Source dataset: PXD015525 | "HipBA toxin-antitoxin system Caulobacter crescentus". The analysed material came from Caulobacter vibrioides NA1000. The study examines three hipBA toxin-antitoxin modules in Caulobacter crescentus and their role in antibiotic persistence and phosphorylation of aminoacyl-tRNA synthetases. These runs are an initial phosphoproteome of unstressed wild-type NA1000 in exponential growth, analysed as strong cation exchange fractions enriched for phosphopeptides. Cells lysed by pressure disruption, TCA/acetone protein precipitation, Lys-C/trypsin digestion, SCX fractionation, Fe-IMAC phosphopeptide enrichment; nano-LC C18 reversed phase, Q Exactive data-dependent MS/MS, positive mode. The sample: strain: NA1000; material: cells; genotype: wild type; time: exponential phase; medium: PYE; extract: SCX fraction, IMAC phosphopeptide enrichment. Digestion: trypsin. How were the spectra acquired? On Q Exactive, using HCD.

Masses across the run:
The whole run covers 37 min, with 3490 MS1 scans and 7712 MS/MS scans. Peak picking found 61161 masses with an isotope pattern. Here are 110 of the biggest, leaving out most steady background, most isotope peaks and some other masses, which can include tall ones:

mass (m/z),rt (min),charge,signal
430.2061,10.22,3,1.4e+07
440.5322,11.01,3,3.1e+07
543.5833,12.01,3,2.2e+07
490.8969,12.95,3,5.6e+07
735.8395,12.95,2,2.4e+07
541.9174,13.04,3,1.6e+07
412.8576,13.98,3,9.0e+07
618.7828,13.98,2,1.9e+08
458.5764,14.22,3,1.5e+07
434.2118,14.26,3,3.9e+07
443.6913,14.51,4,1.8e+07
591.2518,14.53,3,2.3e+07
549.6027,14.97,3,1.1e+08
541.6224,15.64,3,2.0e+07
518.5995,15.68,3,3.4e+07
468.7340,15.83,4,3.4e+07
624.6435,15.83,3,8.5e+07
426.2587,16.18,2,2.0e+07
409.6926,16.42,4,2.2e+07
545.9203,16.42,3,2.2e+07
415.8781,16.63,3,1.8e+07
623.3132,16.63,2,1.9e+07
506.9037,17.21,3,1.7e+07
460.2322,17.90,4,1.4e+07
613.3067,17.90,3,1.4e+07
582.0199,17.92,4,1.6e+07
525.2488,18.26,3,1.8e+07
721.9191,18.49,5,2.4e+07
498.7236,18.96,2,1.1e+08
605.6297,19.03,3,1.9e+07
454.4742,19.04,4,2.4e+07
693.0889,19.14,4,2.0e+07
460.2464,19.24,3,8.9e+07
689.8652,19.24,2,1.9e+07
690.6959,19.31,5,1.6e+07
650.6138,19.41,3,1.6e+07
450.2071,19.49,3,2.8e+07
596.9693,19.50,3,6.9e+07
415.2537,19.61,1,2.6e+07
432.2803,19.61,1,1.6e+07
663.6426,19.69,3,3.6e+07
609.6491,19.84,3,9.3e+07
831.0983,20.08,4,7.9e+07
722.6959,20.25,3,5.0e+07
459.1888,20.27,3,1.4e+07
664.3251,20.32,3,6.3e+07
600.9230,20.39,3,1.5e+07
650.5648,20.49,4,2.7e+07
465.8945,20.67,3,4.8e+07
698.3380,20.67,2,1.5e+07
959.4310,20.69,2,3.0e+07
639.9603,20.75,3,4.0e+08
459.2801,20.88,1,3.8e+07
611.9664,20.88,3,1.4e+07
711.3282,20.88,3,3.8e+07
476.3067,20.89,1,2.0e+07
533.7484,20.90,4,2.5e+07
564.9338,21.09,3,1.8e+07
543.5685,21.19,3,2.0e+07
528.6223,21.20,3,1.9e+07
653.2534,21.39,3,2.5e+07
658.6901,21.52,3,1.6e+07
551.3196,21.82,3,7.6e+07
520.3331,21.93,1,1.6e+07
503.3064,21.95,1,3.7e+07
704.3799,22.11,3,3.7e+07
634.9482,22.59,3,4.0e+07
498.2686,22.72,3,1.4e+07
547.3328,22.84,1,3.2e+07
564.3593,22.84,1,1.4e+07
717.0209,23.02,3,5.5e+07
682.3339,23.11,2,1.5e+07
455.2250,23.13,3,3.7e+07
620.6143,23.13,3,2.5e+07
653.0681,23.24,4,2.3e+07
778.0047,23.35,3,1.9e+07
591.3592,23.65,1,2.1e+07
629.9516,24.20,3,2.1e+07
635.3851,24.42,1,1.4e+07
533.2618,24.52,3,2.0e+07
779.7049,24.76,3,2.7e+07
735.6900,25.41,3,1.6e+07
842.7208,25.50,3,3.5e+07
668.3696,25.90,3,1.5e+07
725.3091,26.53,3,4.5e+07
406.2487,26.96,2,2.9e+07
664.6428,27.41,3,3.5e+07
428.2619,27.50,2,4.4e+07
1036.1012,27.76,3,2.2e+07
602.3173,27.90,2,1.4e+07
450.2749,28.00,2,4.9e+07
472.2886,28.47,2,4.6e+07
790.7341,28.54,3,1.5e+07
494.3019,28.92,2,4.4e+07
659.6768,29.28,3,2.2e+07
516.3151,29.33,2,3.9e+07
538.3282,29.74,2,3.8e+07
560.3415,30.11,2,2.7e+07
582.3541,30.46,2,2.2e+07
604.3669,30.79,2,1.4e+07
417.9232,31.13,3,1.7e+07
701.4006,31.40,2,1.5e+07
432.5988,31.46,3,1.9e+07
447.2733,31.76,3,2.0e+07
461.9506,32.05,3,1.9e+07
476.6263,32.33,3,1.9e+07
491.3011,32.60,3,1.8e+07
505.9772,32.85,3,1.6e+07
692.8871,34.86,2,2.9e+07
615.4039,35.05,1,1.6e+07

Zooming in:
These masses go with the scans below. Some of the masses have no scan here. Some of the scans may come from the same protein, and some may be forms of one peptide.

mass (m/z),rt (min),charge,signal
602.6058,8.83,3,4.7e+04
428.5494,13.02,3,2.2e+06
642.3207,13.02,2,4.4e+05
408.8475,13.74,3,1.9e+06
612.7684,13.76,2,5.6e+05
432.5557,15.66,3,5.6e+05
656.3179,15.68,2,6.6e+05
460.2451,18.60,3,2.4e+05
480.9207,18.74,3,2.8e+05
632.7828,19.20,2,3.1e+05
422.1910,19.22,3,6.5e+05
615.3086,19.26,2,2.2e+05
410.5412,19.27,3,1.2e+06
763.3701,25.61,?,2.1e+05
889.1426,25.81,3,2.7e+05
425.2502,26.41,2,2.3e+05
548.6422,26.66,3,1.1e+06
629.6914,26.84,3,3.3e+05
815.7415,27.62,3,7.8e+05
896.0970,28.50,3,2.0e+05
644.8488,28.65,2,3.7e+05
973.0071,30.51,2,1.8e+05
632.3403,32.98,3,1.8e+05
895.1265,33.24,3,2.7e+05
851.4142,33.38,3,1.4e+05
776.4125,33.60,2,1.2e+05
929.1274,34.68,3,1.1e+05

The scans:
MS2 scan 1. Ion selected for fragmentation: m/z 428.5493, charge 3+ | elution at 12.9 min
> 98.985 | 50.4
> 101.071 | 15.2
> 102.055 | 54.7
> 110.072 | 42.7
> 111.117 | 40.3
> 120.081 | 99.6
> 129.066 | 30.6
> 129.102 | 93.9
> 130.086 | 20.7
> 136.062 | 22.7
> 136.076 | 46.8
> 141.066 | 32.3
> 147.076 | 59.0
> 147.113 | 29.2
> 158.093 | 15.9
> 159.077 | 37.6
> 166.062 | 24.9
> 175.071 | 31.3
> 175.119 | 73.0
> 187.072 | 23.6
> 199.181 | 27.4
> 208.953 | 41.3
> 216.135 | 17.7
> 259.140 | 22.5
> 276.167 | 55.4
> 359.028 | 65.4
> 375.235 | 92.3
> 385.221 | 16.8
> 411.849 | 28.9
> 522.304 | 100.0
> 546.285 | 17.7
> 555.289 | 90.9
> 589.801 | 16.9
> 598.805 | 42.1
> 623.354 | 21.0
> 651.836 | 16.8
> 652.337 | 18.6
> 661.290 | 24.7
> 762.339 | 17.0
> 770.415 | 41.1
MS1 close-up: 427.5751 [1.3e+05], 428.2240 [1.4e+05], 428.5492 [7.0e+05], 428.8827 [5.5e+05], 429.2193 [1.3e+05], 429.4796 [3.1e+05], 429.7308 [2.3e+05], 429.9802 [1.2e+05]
Top candidate: SSSRNETFVTR
ID confidence: 0.99
Protein: DUF4198 domain-containing protein (CCNA_03157, A0A0H3CE32)
What each peak is:
102.055,immonium E
120.081,immonium F
147.076,a_2
158.093,y_1-NH3
175.071,b_2
175.119,y_1
259.140,y_2-NH3
276.167,y_2
375.235,y_3
522.304,y_4
546.285,y_9-H2O++
555.289,y_9++
589.801,y_10-H2O++
598.805,y_10++
623.354,y_5
661.290,b_6
762.339,b_7

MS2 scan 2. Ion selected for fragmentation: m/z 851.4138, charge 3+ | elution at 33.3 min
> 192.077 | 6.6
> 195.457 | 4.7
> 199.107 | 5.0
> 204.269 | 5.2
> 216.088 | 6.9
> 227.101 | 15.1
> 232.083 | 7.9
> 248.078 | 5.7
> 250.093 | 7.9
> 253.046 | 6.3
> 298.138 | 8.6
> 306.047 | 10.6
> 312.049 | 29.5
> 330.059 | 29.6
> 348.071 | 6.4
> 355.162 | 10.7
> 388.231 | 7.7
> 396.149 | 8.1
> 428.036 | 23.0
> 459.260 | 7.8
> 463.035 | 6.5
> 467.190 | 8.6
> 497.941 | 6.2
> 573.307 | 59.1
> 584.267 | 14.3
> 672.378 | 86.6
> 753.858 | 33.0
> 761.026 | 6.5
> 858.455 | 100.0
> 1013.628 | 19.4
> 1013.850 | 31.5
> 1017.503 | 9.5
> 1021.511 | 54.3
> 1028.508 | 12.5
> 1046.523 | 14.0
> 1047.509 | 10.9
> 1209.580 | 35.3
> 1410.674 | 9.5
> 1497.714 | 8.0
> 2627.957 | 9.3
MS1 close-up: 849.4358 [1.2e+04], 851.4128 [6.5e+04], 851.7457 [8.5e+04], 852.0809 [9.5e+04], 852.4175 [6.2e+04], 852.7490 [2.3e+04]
Top candidate: SGPDGAVTFTLPEAGMYWVNANVR
ID confidence: 0.90
Protein: DUF4198 domain-containing protein (CCNA_03157, A0A0H3CE32)
What each peak is:
199.107,internal-PE-CO
227.101,internal-PE
298.138,internal-PEA
355.162,internal-PEAG
388.231,y_3
396.149,b_5-H2O
459.260,y_4
467.190,b_6-H2O
573.307,y_5
584.267,b_7
672.378,y_6
753.858,y_13++
858.455,y_7
1021.511,y_8
1028.508,b_11-H2O
1046.523,b_11
1209.580,y_10

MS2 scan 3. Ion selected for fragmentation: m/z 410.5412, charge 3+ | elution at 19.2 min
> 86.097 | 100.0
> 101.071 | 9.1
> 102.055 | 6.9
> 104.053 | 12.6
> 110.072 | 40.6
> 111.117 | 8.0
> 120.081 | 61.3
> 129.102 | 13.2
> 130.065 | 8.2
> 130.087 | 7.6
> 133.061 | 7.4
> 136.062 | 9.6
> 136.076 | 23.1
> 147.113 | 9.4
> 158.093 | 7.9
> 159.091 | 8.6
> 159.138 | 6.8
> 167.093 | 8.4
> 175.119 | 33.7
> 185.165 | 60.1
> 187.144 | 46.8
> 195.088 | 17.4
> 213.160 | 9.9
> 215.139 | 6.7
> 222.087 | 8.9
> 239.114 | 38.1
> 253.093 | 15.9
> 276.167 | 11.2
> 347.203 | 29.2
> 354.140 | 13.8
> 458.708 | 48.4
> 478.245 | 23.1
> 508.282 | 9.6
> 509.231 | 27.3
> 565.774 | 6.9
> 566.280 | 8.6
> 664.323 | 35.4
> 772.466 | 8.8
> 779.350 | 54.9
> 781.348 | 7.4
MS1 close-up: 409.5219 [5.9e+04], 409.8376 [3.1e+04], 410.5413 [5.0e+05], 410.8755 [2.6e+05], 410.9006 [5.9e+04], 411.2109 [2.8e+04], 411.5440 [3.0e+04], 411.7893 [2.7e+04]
Top candidate: VITHDWMATR
ID confidence: 0.99
Protein: Dihydroorotase (CCNA_00392, A0A0H3C5S1)
What each peak is:
86.097,immonium L/I
104.053,immonium M
110.072,immonium H
158.093,y_1-NH3
159.091,immonium W
175.119,y_1
185.165,a_2
187.144,internal-IT-CO
213.160,b_2
215.139,internal-IT
239.114,internal-TH
253.093,internal-HD
276.167,y_2
347.203,y_3
354.140,internal-THD
458.708,y_7++
478.245,y_4
509.231,y_8++
565.774,y_9++
566.280,y_9++ iso1
664.323,y_5
779.350,y_6

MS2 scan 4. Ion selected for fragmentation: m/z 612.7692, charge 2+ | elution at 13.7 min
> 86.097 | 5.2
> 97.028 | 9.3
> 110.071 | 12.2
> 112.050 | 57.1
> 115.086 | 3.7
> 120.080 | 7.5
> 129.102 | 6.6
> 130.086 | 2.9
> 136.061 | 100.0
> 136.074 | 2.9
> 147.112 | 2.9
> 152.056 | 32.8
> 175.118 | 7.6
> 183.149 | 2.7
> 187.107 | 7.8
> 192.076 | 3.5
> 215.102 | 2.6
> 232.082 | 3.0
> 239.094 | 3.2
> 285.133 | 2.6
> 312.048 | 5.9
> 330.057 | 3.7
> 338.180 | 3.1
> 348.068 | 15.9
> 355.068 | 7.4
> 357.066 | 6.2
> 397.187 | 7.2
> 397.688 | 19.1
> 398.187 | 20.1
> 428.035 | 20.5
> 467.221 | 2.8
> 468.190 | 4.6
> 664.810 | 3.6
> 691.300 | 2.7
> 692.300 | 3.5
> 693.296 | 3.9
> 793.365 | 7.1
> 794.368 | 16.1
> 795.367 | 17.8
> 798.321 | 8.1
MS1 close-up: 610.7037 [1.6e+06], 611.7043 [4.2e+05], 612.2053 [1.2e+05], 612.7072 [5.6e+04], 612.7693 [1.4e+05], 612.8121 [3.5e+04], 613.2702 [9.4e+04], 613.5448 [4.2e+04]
Top candidate: AAFHSEDEYR
ID confidence: 0.90
Protein: Dihydroorotase (CCNA_00392, A0A0H3C5S1)
What each peak is:
110.071,immonium H
115.086,a_2
120.080,immonium F
136.074,immonium Y
175.118,y_1
338.180,y_2
467.221,y_3
468.190,y_7++
798.321,y_6

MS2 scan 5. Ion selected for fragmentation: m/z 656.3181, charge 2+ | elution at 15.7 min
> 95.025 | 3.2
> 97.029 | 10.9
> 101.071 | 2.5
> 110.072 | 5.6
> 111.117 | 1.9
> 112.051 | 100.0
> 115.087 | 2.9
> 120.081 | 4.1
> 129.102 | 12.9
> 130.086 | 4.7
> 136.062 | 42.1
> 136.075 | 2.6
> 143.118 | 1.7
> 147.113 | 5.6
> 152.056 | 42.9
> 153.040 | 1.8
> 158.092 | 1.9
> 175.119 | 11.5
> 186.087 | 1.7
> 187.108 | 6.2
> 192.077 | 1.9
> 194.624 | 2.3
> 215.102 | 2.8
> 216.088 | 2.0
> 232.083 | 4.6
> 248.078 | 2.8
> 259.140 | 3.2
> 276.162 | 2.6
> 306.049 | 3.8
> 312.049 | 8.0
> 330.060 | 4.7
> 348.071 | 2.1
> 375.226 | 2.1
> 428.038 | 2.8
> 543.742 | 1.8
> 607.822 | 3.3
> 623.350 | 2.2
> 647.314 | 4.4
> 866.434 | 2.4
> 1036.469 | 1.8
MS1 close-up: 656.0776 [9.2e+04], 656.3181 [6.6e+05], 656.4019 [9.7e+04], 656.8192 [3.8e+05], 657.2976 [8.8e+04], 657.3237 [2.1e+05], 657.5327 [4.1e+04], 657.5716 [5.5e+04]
Top candidate: (+27.99)-SSSRNETFVTR
ID confidence: 0.35
Protein: DUF4198 domain-containing protein (CCNA_03157, A0A0H3CE32), if the peptide is right
What each peak is:
120.081,immonium F
158.092,y_1-NH3
175.119,y_1
259.140,y_2-NH3
623.350,y_5
647.314,parent-H2O++
866.434,y_7
1036.469,b_9

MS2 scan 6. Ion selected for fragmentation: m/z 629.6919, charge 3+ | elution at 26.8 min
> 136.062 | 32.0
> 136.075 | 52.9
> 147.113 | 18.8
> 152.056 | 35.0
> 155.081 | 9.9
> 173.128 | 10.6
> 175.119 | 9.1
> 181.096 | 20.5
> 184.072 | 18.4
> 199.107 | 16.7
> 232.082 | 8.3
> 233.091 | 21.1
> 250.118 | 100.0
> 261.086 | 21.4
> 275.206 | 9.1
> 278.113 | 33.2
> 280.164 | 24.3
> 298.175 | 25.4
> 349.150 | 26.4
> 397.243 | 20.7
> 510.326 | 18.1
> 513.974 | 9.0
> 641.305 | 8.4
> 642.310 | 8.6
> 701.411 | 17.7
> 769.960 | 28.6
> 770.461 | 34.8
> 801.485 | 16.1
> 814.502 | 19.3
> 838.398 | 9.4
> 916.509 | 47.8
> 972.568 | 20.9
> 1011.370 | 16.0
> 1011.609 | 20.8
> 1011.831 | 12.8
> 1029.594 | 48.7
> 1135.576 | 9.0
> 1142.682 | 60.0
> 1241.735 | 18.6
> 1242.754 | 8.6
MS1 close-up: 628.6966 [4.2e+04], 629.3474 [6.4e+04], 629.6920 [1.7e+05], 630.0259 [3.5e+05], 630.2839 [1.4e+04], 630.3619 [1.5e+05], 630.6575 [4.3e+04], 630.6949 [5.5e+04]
Top candidate: NYAPTVVLLDEGNLIKK
ID confidence: 0.99
Protein: Aspartate 1-decarboxylase (panD, B8GYS2)
What each peak is:
136.075,immonium Y
147.113,y_1
181.096,internal-PT-H2O
199.107,internal-PT
250.118,a_2
261.086,b_2-NH3
275.206,y_2
278.113,b_2
280.164,internal-PTV-H2O
298.175,internal-PTV
349.150,b_3
397.243,internal-PTVV
510.326,internal-PTVVL
769.960,y_14++
770.461,y_14++ iso1
801.485,y_7
916.509,y_8
1029.594,y_9
1142.682,y_10
1241.735,y_11

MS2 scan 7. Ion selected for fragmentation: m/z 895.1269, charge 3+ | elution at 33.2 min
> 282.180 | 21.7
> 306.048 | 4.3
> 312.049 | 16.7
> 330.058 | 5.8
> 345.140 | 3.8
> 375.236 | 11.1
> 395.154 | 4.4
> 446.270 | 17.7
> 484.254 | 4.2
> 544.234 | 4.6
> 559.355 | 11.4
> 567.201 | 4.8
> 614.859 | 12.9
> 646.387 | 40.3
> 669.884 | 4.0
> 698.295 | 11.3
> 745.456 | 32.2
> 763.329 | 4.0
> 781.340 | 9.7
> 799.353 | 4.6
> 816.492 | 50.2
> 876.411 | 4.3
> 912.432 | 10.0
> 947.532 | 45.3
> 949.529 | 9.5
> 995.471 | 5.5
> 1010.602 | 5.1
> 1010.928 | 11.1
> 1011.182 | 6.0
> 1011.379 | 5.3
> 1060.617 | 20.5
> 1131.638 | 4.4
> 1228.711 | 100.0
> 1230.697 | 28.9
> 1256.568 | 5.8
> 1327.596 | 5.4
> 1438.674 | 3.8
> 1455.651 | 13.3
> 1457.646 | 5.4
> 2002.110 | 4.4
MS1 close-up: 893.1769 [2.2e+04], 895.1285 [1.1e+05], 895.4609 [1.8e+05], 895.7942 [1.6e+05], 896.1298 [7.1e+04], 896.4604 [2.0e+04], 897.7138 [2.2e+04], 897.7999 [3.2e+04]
Top candidate: EGPEGDLTLTENAQPALMAVSLAVTR
ID confidence: 0.99
Protein: Malonyl CoA-acyl carrier protein transacylase (CCNA_01746, A0A0H3C853)
What each peak is:
282.180,internal-PAL
345.140,internal-TEN
375.236,y_3
395.154,b_4-H2O
446.270,y_4
559.355,y_5
567.201,b_6-H2O
614.859,y_12++
646.387,y_6
669.884,y_13-H2O++
698.295,b_7
745.456,y_7
781.340,b_8-H2O
799.353,b_8
816.492,y_8
912.432,b_9
947.532,y_9
995.471,b_10-H2O
1060.617,y_10
1131.638,y_11
1228.711,y_12
1256.568,b_12
1327.596,b_13
1455.651,b_14

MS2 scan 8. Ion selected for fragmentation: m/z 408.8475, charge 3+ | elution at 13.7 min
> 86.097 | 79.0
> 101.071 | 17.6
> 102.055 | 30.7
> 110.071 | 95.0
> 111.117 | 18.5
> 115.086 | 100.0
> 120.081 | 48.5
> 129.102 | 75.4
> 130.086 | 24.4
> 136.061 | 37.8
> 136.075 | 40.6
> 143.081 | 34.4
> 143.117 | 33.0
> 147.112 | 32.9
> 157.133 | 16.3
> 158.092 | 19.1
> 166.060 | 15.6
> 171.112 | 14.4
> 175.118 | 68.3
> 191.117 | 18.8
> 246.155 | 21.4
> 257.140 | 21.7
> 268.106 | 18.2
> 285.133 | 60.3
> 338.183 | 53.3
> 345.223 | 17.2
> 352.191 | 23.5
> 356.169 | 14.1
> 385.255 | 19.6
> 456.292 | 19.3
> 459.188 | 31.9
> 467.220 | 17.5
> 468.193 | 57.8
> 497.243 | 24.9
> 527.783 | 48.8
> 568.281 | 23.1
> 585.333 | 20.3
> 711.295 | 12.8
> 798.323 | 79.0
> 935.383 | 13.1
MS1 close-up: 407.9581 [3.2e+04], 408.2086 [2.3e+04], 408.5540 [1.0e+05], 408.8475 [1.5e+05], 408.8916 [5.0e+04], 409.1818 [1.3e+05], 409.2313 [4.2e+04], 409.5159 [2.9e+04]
The same neutral mass as scan 4, in a different charge state and at about the same time. Shared peaks include scan 4's y_1, y_2, y_3, y_6 and y_7++.
Top candidate: AAFHSEDEYR
ID confidence: 0.99
Protein: Dihydroorotase (CCNA_00392, A0A0H3C5S1)
What each peak is:
102.055,immonium E
110.071,immonium H
115.086,a_2
120.081,immonium F
136.075,immonium Y
143.081,b_2
158.092,y_1-NH3
175.118,y_1
257.140,internal-FH-CO
285.133,internal-FH
338.183,y_2
356.169,internal-AFH
459.188,y_7-H2O++
467.220,y_3
468.193,y_7++
711.295,y_5
798.323,y_6
935.383,y_7
Likely co-fragmented peptide: RAGPDAAEAPIR (3+, m/z 408.55): y_3 385.255, y_4 456.292, b_5 497.243, b_6 568.281, y_5 585.333

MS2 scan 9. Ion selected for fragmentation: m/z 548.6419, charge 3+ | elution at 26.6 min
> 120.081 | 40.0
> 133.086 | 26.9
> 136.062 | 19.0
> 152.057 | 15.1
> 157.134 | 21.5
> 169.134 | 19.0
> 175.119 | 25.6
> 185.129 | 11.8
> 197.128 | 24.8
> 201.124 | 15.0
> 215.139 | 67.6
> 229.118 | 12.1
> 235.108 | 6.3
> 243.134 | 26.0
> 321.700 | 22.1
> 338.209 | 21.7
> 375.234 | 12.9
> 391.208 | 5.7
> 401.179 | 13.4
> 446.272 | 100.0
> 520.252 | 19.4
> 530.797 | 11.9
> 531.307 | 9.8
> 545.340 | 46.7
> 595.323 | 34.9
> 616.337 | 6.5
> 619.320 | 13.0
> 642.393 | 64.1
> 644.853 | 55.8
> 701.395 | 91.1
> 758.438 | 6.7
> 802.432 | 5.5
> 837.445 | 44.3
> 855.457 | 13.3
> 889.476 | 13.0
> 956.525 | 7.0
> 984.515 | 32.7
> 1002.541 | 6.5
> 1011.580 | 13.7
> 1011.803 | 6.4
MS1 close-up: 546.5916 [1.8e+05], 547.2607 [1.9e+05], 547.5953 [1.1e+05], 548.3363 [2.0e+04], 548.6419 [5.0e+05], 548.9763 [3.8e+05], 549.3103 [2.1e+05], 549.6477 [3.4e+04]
Top candidate: ELLVERDFPVASLR
ID confidence: 0.99
Protein: Aspartate-semialdehyde dehydrogenase (asd, A0A0H3CDS9)
What each peak is:
120.081,immonium F
169.134,internal-PV-CO
175.119,y_1
197.128,internal-PV
201.124,internal-SL
215.139,a_2
229.118,internal-VE
243.134,b_2
321.700,y_6++
338.209,b_3-H2O
375.234,y_3
401.179,internal-ERD
446.272,y_4
530.797,y_9++
545.340,y_5
595.323,y_10++
642.393,y_6
644.853,y_11++
701.395,y_12++
837.445,b_7-H2O
855.457,b_7
984.515,b_8-H2O

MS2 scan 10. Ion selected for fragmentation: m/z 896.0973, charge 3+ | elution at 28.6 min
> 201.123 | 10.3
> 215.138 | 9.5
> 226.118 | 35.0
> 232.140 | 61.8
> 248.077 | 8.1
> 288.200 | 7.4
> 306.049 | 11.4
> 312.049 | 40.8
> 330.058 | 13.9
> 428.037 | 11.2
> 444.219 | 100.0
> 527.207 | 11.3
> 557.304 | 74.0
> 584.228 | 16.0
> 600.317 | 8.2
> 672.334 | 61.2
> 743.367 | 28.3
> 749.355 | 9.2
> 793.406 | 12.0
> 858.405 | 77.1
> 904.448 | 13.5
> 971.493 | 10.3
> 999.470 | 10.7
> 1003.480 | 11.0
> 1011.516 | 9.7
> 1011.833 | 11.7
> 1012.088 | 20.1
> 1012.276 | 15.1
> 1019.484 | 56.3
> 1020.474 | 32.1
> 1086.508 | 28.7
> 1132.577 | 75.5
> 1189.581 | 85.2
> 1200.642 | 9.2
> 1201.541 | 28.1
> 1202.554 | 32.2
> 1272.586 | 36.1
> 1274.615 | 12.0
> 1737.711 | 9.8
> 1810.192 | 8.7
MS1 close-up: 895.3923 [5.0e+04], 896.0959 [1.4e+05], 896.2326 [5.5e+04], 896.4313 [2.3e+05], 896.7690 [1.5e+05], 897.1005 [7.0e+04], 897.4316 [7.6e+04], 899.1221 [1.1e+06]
Top candidate: AAELARYEDLGPQADDLWDLPDGR
ID confidence: 0.99
Protein: Sensor protein DivL (divL, Q9RQQ9)
What each peak is:
226.118,internal-PQ
232.140,y_2
444.219,y_4
527.207,internal-PQADD
557.304,y_5
672.334,y_6
743.367,b_14++
749.355,y_13++
858.405,y_7
904.448,b_8
971.493,y_8
999.470,b_18-NH3++
1019.484,b_9
1086.508,y_9
1132.577,b_10
1189.581,b_11
1201.541,y_10
1202.554,y_10 iso1
1272.586,y_11

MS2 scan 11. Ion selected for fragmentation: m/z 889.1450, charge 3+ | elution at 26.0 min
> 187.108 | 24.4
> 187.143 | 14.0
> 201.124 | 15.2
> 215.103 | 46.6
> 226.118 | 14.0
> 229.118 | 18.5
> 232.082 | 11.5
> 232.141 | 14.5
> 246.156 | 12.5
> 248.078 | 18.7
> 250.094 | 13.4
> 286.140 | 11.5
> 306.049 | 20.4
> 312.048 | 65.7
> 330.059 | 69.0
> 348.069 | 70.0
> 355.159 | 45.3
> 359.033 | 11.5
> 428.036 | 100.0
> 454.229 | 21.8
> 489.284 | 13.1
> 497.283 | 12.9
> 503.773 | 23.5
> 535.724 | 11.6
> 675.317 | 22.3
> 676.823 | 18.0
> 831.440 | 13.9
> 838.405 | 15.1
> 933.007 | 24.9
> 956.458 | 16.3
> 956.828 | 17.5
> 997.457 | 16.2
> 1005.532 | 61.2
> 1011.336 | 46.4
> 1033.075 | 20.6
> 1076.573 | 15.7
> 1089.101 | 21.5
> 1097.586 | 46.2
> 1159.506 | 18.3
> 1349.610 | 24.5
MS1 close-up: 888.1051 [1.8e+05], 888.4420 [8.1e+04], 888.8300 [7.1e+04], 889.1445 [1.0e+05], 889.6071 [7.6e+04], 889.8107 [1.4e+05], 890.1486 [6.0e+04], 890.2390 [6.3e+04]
Top candidate: DVASVEVTPQHLTLVAPEAYERLK
ID confidence: 0.90
Protein: Dihydroorotase (CCNA_00392, A0A0H3C5S1)
What each peak is:
187.108,a_2
215.103,b_2
286.140,b_3
355.159,b_4-H2O
454.229,b_5-H2O
933.007,y_16++
1005.532,y_8
1033.075,y_18++
1076.573,y_9
1089.101,y_19-NH3++
1097.586,y_19++

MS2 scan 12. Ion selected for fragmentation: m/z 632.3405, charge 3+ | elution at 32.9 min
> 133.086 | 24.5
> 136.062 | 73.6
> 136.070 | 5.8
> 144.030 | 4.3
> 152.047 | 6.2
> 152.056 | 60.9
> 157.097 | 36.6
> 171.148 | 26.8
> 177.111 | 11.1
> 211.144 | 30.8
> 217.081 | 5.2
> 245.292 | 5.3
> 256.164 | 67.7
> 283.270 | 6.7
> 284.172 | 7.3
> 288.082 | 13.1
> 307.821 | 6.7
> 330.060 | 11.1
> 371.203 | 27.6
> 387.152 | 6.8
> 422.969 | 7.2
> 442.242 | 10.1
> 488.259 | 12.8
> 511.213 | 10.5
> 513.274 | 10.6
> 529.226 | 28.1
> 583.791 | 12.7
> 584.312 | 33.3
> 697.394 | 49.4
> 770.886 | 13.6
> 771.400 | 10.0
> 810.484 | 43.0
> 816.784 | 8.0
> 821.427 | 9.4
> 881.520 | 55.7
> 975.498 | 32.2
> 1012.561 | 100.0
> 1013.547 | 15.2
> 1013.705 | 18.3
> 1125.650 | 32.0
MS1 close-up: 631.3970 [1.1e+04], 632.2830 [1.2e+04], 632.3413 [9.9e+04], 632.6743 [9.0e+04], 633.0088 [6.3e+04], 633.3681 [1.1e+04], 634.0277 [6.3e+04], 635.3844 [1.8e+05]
Top candidate: GVVVDGDQIMAIIAAASHK
ID confidence: 0.99
Protein: Phosphoglucosamine mutase (glmM, B8GXK7)
What each peak is:
157.097,b_2
256.164,b_3
284.172,y_2
288.082,internal-DGD
371.203,y_3
387.152,internal-VDGD
442.242,y_4
513.274,y_5
584.312,y_6
697.394,y_7
770.886,y_15++
810.484,y_8
881.520,y_9
1012.561,y_10
1125.650,y_11

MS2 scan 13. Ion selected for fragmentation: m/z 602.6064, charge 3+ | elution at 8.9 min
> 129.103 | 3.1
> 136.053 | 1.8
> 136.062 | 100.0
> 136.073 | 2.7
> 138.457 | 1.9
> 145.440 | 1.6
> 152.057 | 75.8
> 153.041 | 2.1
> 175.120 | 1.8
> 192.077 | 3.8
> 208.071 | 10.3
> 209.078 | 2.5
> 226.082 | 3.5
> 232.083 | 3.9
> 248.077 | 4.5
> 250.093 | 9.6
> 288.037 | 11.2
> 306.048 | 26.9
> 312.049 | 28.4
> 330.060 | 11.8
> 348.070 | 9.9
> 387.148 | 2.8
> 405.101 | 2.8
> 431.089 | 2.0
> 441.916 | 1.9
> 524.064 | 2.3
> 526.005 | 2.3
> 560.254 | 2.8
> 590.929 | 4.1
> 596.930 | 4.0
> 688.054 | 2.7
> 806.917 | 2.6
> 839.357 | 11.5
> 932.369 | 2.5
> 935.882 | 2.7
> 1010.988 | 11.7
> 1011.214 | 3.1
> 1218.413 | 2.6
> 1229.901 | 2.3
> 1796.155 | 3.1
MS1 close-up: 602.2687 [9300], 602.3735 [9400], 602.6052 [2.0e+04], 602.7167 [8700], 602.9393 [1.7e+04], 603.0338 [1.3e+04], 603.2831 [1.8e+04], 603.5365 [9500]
Top candidate: none found

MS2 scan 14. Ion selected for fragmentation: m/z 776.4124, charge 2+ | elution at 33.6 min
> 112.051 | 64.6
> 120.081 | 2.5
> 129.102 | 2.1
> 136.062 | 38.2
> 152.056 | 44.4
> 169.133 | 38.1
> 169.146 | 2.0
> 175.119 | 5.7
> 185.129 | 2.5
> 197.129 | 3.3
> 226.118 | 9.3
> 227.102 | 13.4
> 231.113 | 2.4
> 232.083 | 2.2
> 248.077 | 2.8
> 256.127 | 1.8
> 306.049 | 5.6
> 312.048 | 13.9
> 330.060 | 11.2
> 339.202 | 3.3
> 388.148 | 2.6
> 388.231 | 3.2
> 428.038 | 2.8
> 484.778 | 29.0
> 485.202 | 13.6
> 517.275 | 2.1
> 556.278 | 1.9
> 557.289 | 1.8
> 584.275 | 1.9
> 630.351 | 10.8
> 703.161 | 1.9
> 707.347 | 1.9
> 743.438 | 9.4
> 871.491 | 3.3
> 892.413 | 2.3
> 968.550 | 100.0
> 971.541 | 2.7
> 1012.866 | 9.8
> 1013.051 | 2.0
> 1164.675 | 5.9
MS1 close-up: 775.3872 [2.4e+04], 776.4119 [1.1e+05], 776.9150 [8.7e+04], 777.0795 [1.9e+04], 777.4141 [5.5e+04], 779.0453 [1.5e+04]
Top candidate: (-17.03)-QFEPVPQLLENVR
ID confidence: 0.99
Protein: Phosphoglucosamine mutase (glmM, B8GXK7)
What each peak is:
120.081,immonium F
169.133,internal-PV-CO
175.119,y_1
197.129,internal-PV
226.118,internal-PQ
227.102,internal-EP
231.113,a_2
339.202,internal-PQL
388.148,b_3
388.231,y_3
484.778,y_8++
485.202,b_4
517.275,y_4
556.278,a_5
584.275,b_5
630.351,y_5
743.438,y_6
871.491,y_7
968.550,y_8
1164.675,y_10

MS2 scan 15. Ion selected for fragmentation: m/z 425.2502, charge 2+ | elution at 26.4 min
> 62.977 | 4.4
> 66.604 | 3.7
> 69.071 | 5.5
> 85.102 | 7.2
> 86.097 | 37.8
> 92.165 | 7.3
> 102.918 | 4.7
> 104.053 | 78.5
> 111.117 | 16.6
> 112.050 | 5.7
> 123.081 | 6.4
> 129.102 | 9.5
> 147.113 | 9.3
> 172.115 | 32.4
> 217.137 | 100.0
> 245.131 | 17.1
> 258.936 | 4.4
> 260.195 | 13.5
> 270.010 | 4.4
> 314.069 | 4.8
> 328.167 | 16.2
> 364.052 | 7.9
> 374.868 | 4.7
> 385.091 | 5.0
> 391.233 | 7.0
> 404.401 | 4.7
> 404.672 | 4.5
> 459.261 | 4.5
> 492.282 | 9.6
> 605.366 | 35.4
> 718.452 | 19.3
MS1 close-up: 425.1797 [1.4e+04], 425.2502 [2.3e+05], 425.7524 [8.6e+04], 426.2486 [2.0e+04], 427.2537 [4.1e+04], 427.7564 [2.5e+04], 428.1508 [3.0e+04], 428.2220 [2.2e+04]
Top candidate: MLLTMLK
ID confidence: 0.99
Protein: Aspartate 1-decarboxylase (panD, B8GYS2)
What each peak is:
86.097,immonium L/I
104.053,immonium M
129.102,y_1-H2O
147.113,y_1
217.137,a_2
245.131,b_2
260.195,y_2
391.233,y_3
459.261,b_4
492.282,y_4
605.366,y_5
718.452,y_6

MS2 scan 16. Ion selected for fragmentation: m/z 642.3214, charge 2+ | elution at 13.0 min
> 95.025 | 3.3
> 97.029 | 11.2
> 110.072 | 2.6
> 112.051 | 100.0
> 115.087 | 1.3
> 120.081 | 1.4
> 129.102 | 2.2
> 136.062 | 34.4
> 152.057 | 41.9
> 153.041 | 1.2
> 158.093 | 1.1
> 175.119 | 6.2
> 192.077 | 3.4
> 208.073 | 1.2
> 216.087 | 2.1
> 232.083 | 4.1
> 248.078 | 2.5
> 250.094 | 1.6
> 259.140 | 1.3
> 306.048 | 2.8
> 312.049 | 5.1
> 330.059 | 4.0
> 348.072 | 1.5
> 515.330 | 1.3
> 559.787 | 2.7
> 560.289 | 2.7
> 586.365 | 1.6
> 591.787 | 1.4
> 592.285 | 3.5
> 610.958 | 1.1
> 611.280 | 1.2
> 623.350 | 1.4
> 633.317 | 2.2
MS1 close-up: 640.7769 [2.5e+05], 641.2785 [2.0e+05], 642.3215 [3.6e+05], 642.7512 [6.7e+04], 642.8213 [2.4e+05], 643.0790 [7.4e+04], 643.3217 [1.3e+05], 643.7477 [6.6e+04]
Top candidate: SSSRNETFVTR
ID confidence: 0.60
Protein: DUF4198 domain-containing protein (CCNA_03157, A0A0H3CE32), if the peptide is right
What each peak is:
120.081,immonium F
158.093,y_1-NH3
175.119,y_1
259.140,y_2-NH3
623.350,y_5
633.317,parent-H2O++

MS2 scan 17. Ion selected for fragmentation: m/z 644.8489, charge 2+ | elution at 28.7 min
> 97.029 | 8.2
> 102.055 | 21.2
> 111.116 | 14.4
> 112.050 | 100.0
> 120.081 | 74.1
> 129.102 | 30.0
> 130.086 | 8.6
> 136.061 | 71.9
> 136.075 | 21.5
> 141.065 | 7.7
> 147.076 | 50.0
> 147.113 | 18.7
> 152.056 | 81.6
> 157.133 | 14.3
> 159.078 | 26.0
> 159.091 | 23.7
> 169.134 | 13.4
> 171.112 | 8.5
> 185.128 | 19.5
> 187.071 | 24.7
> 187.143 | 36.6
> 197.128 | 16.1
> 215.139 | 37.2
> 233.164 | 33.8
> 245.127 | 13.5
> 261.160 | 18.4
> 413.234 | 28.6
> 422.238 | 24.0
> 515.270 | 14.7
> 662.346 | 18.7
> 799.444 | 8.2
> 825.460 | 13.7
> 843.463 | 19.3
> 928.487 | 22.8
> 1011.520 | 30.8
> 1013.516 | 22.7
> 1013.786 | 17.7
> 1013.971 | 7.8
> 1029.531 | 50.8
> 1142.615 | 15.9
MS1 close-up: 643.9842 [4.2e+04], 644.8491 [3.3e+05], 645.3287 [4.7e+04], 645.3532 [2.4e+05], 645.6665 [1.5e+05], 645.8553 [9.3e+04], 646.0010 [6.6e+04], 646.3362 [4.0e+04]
Top candidate: GEPVRFLETLAG
ID confidence: 0.90
Protein: Dihydroorotase (CCNA_00392, A0A0H3C5S1)
What each peak is:
102.055,immonium E
120.081,immonium F
147.076,y_2
159.078,a_2
187.071,b_2
515.270,b_9++
799.444,b_7
928.487,b_8
1011.520,b_9-H2O
1029.531,b_9
1142.615,b_10

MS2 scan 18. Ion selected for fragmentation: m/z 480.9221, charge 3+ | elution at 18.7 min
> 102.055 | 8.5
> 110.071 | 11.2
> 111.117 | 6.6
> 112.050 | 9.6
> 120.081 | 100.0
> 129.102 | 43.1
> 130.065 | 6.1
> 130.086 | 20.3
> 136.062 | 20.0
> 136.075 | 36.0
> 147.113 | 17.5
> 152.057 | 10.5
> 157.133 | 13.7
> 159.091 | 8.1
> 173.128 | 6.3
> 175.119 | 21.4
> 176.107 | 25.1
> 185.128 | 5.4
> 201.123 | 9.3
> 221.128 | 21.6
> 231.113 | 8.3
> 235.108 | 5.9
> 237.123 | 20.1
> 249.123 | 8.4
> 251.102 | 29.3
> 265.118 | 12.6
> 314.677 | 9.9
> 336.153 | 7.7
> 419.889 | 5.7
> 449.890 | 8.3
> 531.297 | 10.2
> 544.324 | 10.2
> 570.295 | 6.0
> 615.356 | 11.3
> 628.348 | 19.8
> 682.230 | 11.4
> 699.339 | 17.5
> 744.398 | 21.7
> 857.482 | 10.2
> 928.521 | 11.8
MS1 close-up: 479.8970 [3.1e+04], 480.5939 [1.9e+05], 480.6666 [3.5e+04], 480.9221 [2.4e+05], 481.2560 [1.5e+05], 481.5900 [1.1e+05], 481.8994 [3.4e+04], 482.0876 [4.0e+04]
Top candidate: FTTYAIEAPRGSK
ID confidence: 0.99
Protein: Aspartate 1-decarboxylase (panD, B8GYS2)
What each peak is:
102.055,immonium E
120.081,immonium F
129.102,y_1-H2O
130.086,y_1-NH3
136.075,immonium Y
147.113,y_1
157.133,internal-AI-CO
185.128,internal-AI
221.128,a_2
231.113,b_2-H2O
235.108,internal-YA
237.123,internal-TY-CO
249.123,b_2
265.118,internal-TY
336.153,internal-TYA
544.324,y_5
615.356,y_6
744.398,y_7
857.482,y_8
928.521,y_9

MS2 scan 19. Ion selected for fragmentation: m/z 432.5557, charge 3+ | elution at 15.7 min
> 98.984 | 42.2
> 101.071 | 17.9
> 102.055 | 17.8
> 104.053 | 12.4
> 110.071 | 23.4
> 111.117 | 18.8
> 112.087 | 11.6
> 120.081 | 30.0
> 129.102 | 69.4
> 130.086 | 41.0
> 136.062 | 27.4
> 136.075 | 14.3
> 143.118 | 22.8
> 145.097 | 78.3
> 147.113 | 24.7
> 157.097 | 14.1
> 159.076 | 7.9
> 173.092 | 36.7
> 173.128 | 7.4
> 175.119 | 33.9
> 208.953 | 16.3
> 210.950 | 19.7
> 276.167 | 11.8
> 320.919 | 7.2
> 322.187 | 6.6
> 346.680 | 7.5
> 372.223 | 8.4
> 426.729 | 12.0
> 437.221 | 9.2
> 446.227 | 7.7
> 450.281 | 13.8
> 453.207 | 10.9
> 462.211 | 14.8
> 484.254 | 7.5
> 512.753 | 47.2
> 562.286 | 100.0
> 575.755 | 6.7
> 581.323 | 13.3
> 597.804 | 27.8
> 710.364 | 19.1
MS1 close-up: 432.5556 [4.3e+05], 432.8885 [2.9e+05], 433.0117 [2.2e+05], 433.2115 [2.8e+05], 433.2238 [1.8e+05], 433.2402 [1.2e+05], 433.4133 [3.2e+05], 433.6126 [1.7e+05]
Top candidate: TAVGDRYVMQR
ID confidence: 0.99
Protein: Phosphoglucosamine mutase (glmM, B8GXK7)
What each peak is:
101.071,immonium Q
104.053,immonium M
112.087,immonium R-NH3
136.075,immonium Y
145.097,a_2
173.092,b_2
175.119,y_1
426.729,y_6++
512.753,y_8++
562.286,y_9++
597.804,y_10++

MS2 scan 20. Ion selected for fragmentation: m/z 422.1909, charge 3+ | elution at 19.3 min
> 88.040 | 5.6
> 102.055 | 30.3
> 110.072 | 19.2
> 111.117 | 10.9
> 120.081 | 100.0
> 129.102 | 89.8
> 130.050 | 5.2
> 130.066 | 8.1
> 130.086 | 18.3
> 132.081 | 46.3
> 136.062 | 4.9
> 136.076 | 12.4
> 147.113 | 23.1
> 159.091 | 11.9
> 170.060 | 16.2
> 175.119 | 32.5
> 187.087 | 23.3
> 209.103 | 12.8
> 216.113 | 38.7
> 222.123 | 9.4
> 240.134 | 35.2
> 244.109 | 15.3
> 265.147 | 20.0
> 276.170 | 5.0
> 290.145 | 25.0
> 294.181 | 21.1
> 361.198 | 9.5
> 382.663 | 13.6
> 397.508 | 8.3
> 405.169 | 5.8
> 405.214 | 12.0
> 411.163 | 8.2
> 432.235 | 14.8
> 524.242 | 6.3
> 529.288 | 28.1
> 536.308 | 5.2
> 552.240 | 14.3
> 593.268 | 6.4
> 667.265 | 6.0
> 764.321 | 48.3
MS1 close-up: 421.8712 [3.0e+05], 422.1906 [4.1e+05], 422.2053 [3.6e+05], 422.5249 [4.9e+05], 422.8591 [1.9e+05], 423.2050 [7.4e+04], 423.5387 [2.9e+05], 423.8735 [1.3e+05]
Top candidate: GWEKPDFDDR
ID confidence: 0.99
Protein: Sialic acid-specific 9-O-acetylesterase (CCNA_00840, A0A0H3C4Q6)
What each peak is:
88.040,immonium D
102.055,immonium E
120.081,immonium F
159.091,immonium W
175.119,y_1
216.113,a_2
244.109,b_2
290.145,y_2
382.663,y_6++
405.169,y_3
552.240,y_4
667.265,y_5
764.321,y_6

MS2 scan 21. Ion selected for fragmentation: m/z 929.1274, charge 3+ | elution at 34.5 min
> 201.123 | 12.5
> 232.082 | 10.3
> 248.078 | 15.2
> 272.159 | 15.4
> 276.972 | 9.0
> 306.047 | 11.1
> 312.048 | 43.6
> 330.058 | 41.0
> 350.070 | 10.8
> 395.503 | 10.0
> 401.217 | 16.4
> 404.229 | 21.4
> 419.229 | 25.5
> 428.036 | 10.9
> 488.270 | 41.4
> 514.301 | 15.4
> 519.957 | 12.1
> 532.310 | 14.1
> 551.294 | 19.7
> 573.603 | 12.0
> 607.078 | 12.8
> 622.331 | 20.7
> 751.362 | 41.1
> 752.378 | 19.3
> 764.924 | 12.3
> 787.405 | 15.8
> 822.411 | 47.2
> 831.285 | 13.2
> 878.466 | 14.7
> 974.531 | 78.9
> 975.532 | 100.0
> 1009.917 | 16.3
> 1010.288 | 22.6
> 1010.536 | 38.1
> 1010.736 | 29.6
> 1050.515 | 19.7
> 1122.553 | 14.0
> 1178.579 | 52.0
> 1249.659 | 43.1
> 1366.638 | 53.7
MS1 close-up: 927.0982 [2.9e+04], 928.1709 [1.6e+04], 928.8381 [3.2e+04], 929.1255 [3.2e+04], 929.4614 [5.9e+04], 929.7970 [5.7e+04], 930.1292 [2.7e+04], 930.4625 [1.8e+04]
Top candidate: SIAFIFPGQGSQSVGMGADLAEAFSAAR
ID confidence: 0.90
Protein: Malonyl CoA-acyl carrier protein transacylase (CCNA_01746, A0A0H3C853)
What each peak is:
201.123,b_2
272.159,b_3
401.217,b_4-H2O
404.229,y_4
419.229,b_4
514.301,b_5-H2O
532.310,b_5
551.294,y_5
622.331,y_6
751.362,y_7
822.411,y_8
1050.515,y_10
1178.579,y_12
1366.638,y_14

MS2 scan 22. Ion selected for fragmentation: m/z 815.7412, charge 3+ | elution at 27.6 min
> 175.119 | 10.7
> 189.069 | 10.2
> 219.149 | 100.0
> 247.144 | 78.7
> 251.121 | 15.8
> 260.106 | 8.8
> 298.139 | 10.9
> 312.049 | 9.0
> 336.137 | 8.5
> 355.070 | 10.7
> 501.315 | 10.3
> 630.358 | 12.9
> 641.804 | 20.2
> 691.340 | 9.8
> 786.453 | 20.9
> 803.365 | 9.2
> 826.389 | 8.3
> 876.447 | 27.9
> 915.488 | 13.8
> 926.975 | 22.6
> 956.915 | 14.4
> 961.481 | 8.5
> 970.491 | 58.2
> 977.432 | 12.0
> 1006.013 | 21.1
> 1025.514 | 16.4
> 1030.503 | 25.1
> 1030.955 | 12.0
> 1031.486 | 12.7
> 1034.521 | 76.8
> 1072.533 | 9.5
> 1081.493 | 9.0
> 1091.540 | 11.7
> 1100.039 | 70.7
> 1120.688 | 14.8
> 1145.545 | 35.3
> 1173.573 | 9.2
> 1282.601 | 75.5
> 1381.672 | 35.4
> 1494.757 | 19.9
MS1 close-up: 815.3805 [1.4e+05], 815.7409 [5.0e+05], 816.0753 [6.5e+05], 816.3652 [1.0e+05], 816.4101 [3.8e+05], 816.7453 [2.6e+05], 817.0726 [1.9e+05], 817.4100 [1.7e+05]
Top candidate: VFMGASTGSLLVHDDEGVENVLR
ID confidence: 0.99
Protein: Dihydroorotase (CCNA_00392, A0A0H3C5S1)
What each peak is:
175.119,y_1
189.069,internal-MG
219.149,a_2
247.144,b_2
260.106,internal-MGA
336.137,internal-FMG
501.315,y_4
630.358,y_5
641.804,y_11++
691.340,y_12++
786.453,y_7
876.447,y_16++
915.488,y_8
926.975,y_17++
961.481,y_18-H2O++
970.491,y_18++
1006.013,y_19++
1025.514,y_20-H2O++
1034.521,y_20++
1100.039,y_21++
1145.545,y_10
1173.573,y_22++
1282.601,y_11
1381.672,y_12
1494.757,y_13

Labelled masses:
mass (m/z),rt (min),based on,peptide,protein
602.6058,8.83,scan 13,unlabelled,-
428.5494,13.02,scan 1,SSSRNETFVTR,DUF4198 domain-containing protein (A0A0H3CE32)
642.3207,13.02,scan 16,SSSRNETFVTR (uncertain),"DUF4198 domain-containing protein (A0A0H3CE32), if the peptide is right"
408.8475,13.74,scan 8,AAFHSEDEYR,Dihydroorotase (A0A0H3C5S1)
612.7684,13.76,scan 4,AAFHSEDEYR,Dihydroorotase (A0A0H3C5S1)
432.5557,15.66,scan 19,TAVGDRYVMQR,glmM
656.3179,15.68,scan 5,(+27.99)-SSSRNETFVTR (only a guess),"DUF4198 domain-containing protein (A0A0H3CE32), if the peptide is right"
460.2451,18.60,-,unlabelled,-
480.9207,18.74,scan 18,FTTYAIEAPRGSK,panD
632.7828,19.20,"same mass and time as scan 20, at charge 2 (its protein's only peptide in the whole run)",GWEKPDFDDR,Sialic acid-specific 9-O-acetylesterase (A0A0H3C4Q6) (rests on one peptide)
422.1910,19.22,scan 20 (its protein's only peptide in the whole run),GWEKPDFDDR,Sialic acid-specific 9-O-acetylesterase (A0A0H3C4Q6) (rests on one peptide)
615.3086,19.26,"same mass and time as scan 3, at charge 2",VITHDWMATR,Dihydroorotase (A0A0H3C5S1)
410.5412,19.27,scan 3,VITHDWMATR,Dihydroorotase (A0A0H3C5S1)
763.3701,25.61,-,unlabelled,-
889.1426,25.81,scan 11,DVASVEVTPQHLTLVAPEAYERLK,Dihydroorotase (A0A0H3C5S1)
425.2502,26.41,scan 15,MLLTMLK,panD
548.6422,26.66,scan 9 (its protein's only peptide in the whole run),ELLVERDFPVASLR,asd (rests on one peptide)
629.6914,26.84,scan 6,NYAPTVVLLDEGNLIKK,panD
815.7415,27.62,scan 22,VFMGASTGSLLVHDDEGVENVLR,Dihydroorotase (A0A0H3C5S1)
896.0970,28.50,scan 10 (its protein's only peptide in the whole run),AAELARYEDLGPQADDLWDLPDGR,divL (rests on one peptide)
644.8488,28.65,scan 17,GEPVRFLETLAG,Dihydroorotase (A0A0H3C5S1)
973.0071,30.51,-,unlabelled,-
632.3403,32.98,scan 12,GVVVDGDQIMAIIAAASHK,glmM
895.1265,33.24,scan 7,EGPEGDLTLTENAQPALMAVSLAVTR,Malonyl CoA-acyl carrier protein transacylase (A0A0H3C853)
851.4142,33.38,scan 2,SGPDGAVTFTLPEAGMYWVNANVR,DUF4198 domain-containing protein (A0A0H3CE32)
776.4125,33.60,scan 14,(-17.03)-QFEPVPQLLENVR,glmM
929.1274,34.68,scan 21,SIAFIFPGQGSQSVGMGADLAEAFSAAR,Malonyl CoA-acyl carrier protein transacylase (A0A0H3C853)

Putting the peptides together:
- Scans 1 and 2: 2 peptides of DUF4198 domain-containing protein (CCNA_03157, A0A0H3CE32). These scans cover residues 150-160 and 228-251 of its 294 residues. Scans 5 and 16 may belong here too.
- Scans 3, 4, 8, 11, 17 and 22: 5 peptides of Dihydroorotase (CCNA_00392, A0A0H3C5S1). These scans cover residues 150-172, 178-187, 249-272, 387-396 and 433-444 of its 444 residues.
- Scans 6, 15 and 18: 3 peptides of Aspartate 1-decarboxylase (panD, B8GYS2). These scans cover residues 1-7, 55-67 and 100-116 of its 118 residues.
- Scans 7 and 21: 2 peptides of Malonyl CoA-acyl carrier protein transacylase (CCNA_01746, A0A0H3C853). These scans cover residues 2-29 and 49-74 of its 314 residues.
- Scans 12, 14 and 19: 3 peptides of Phosphoglucosamine mutase (glmM, B8GXK7). These scans cover residues 258-276, 309-319 and 370-382 of its 448 residues.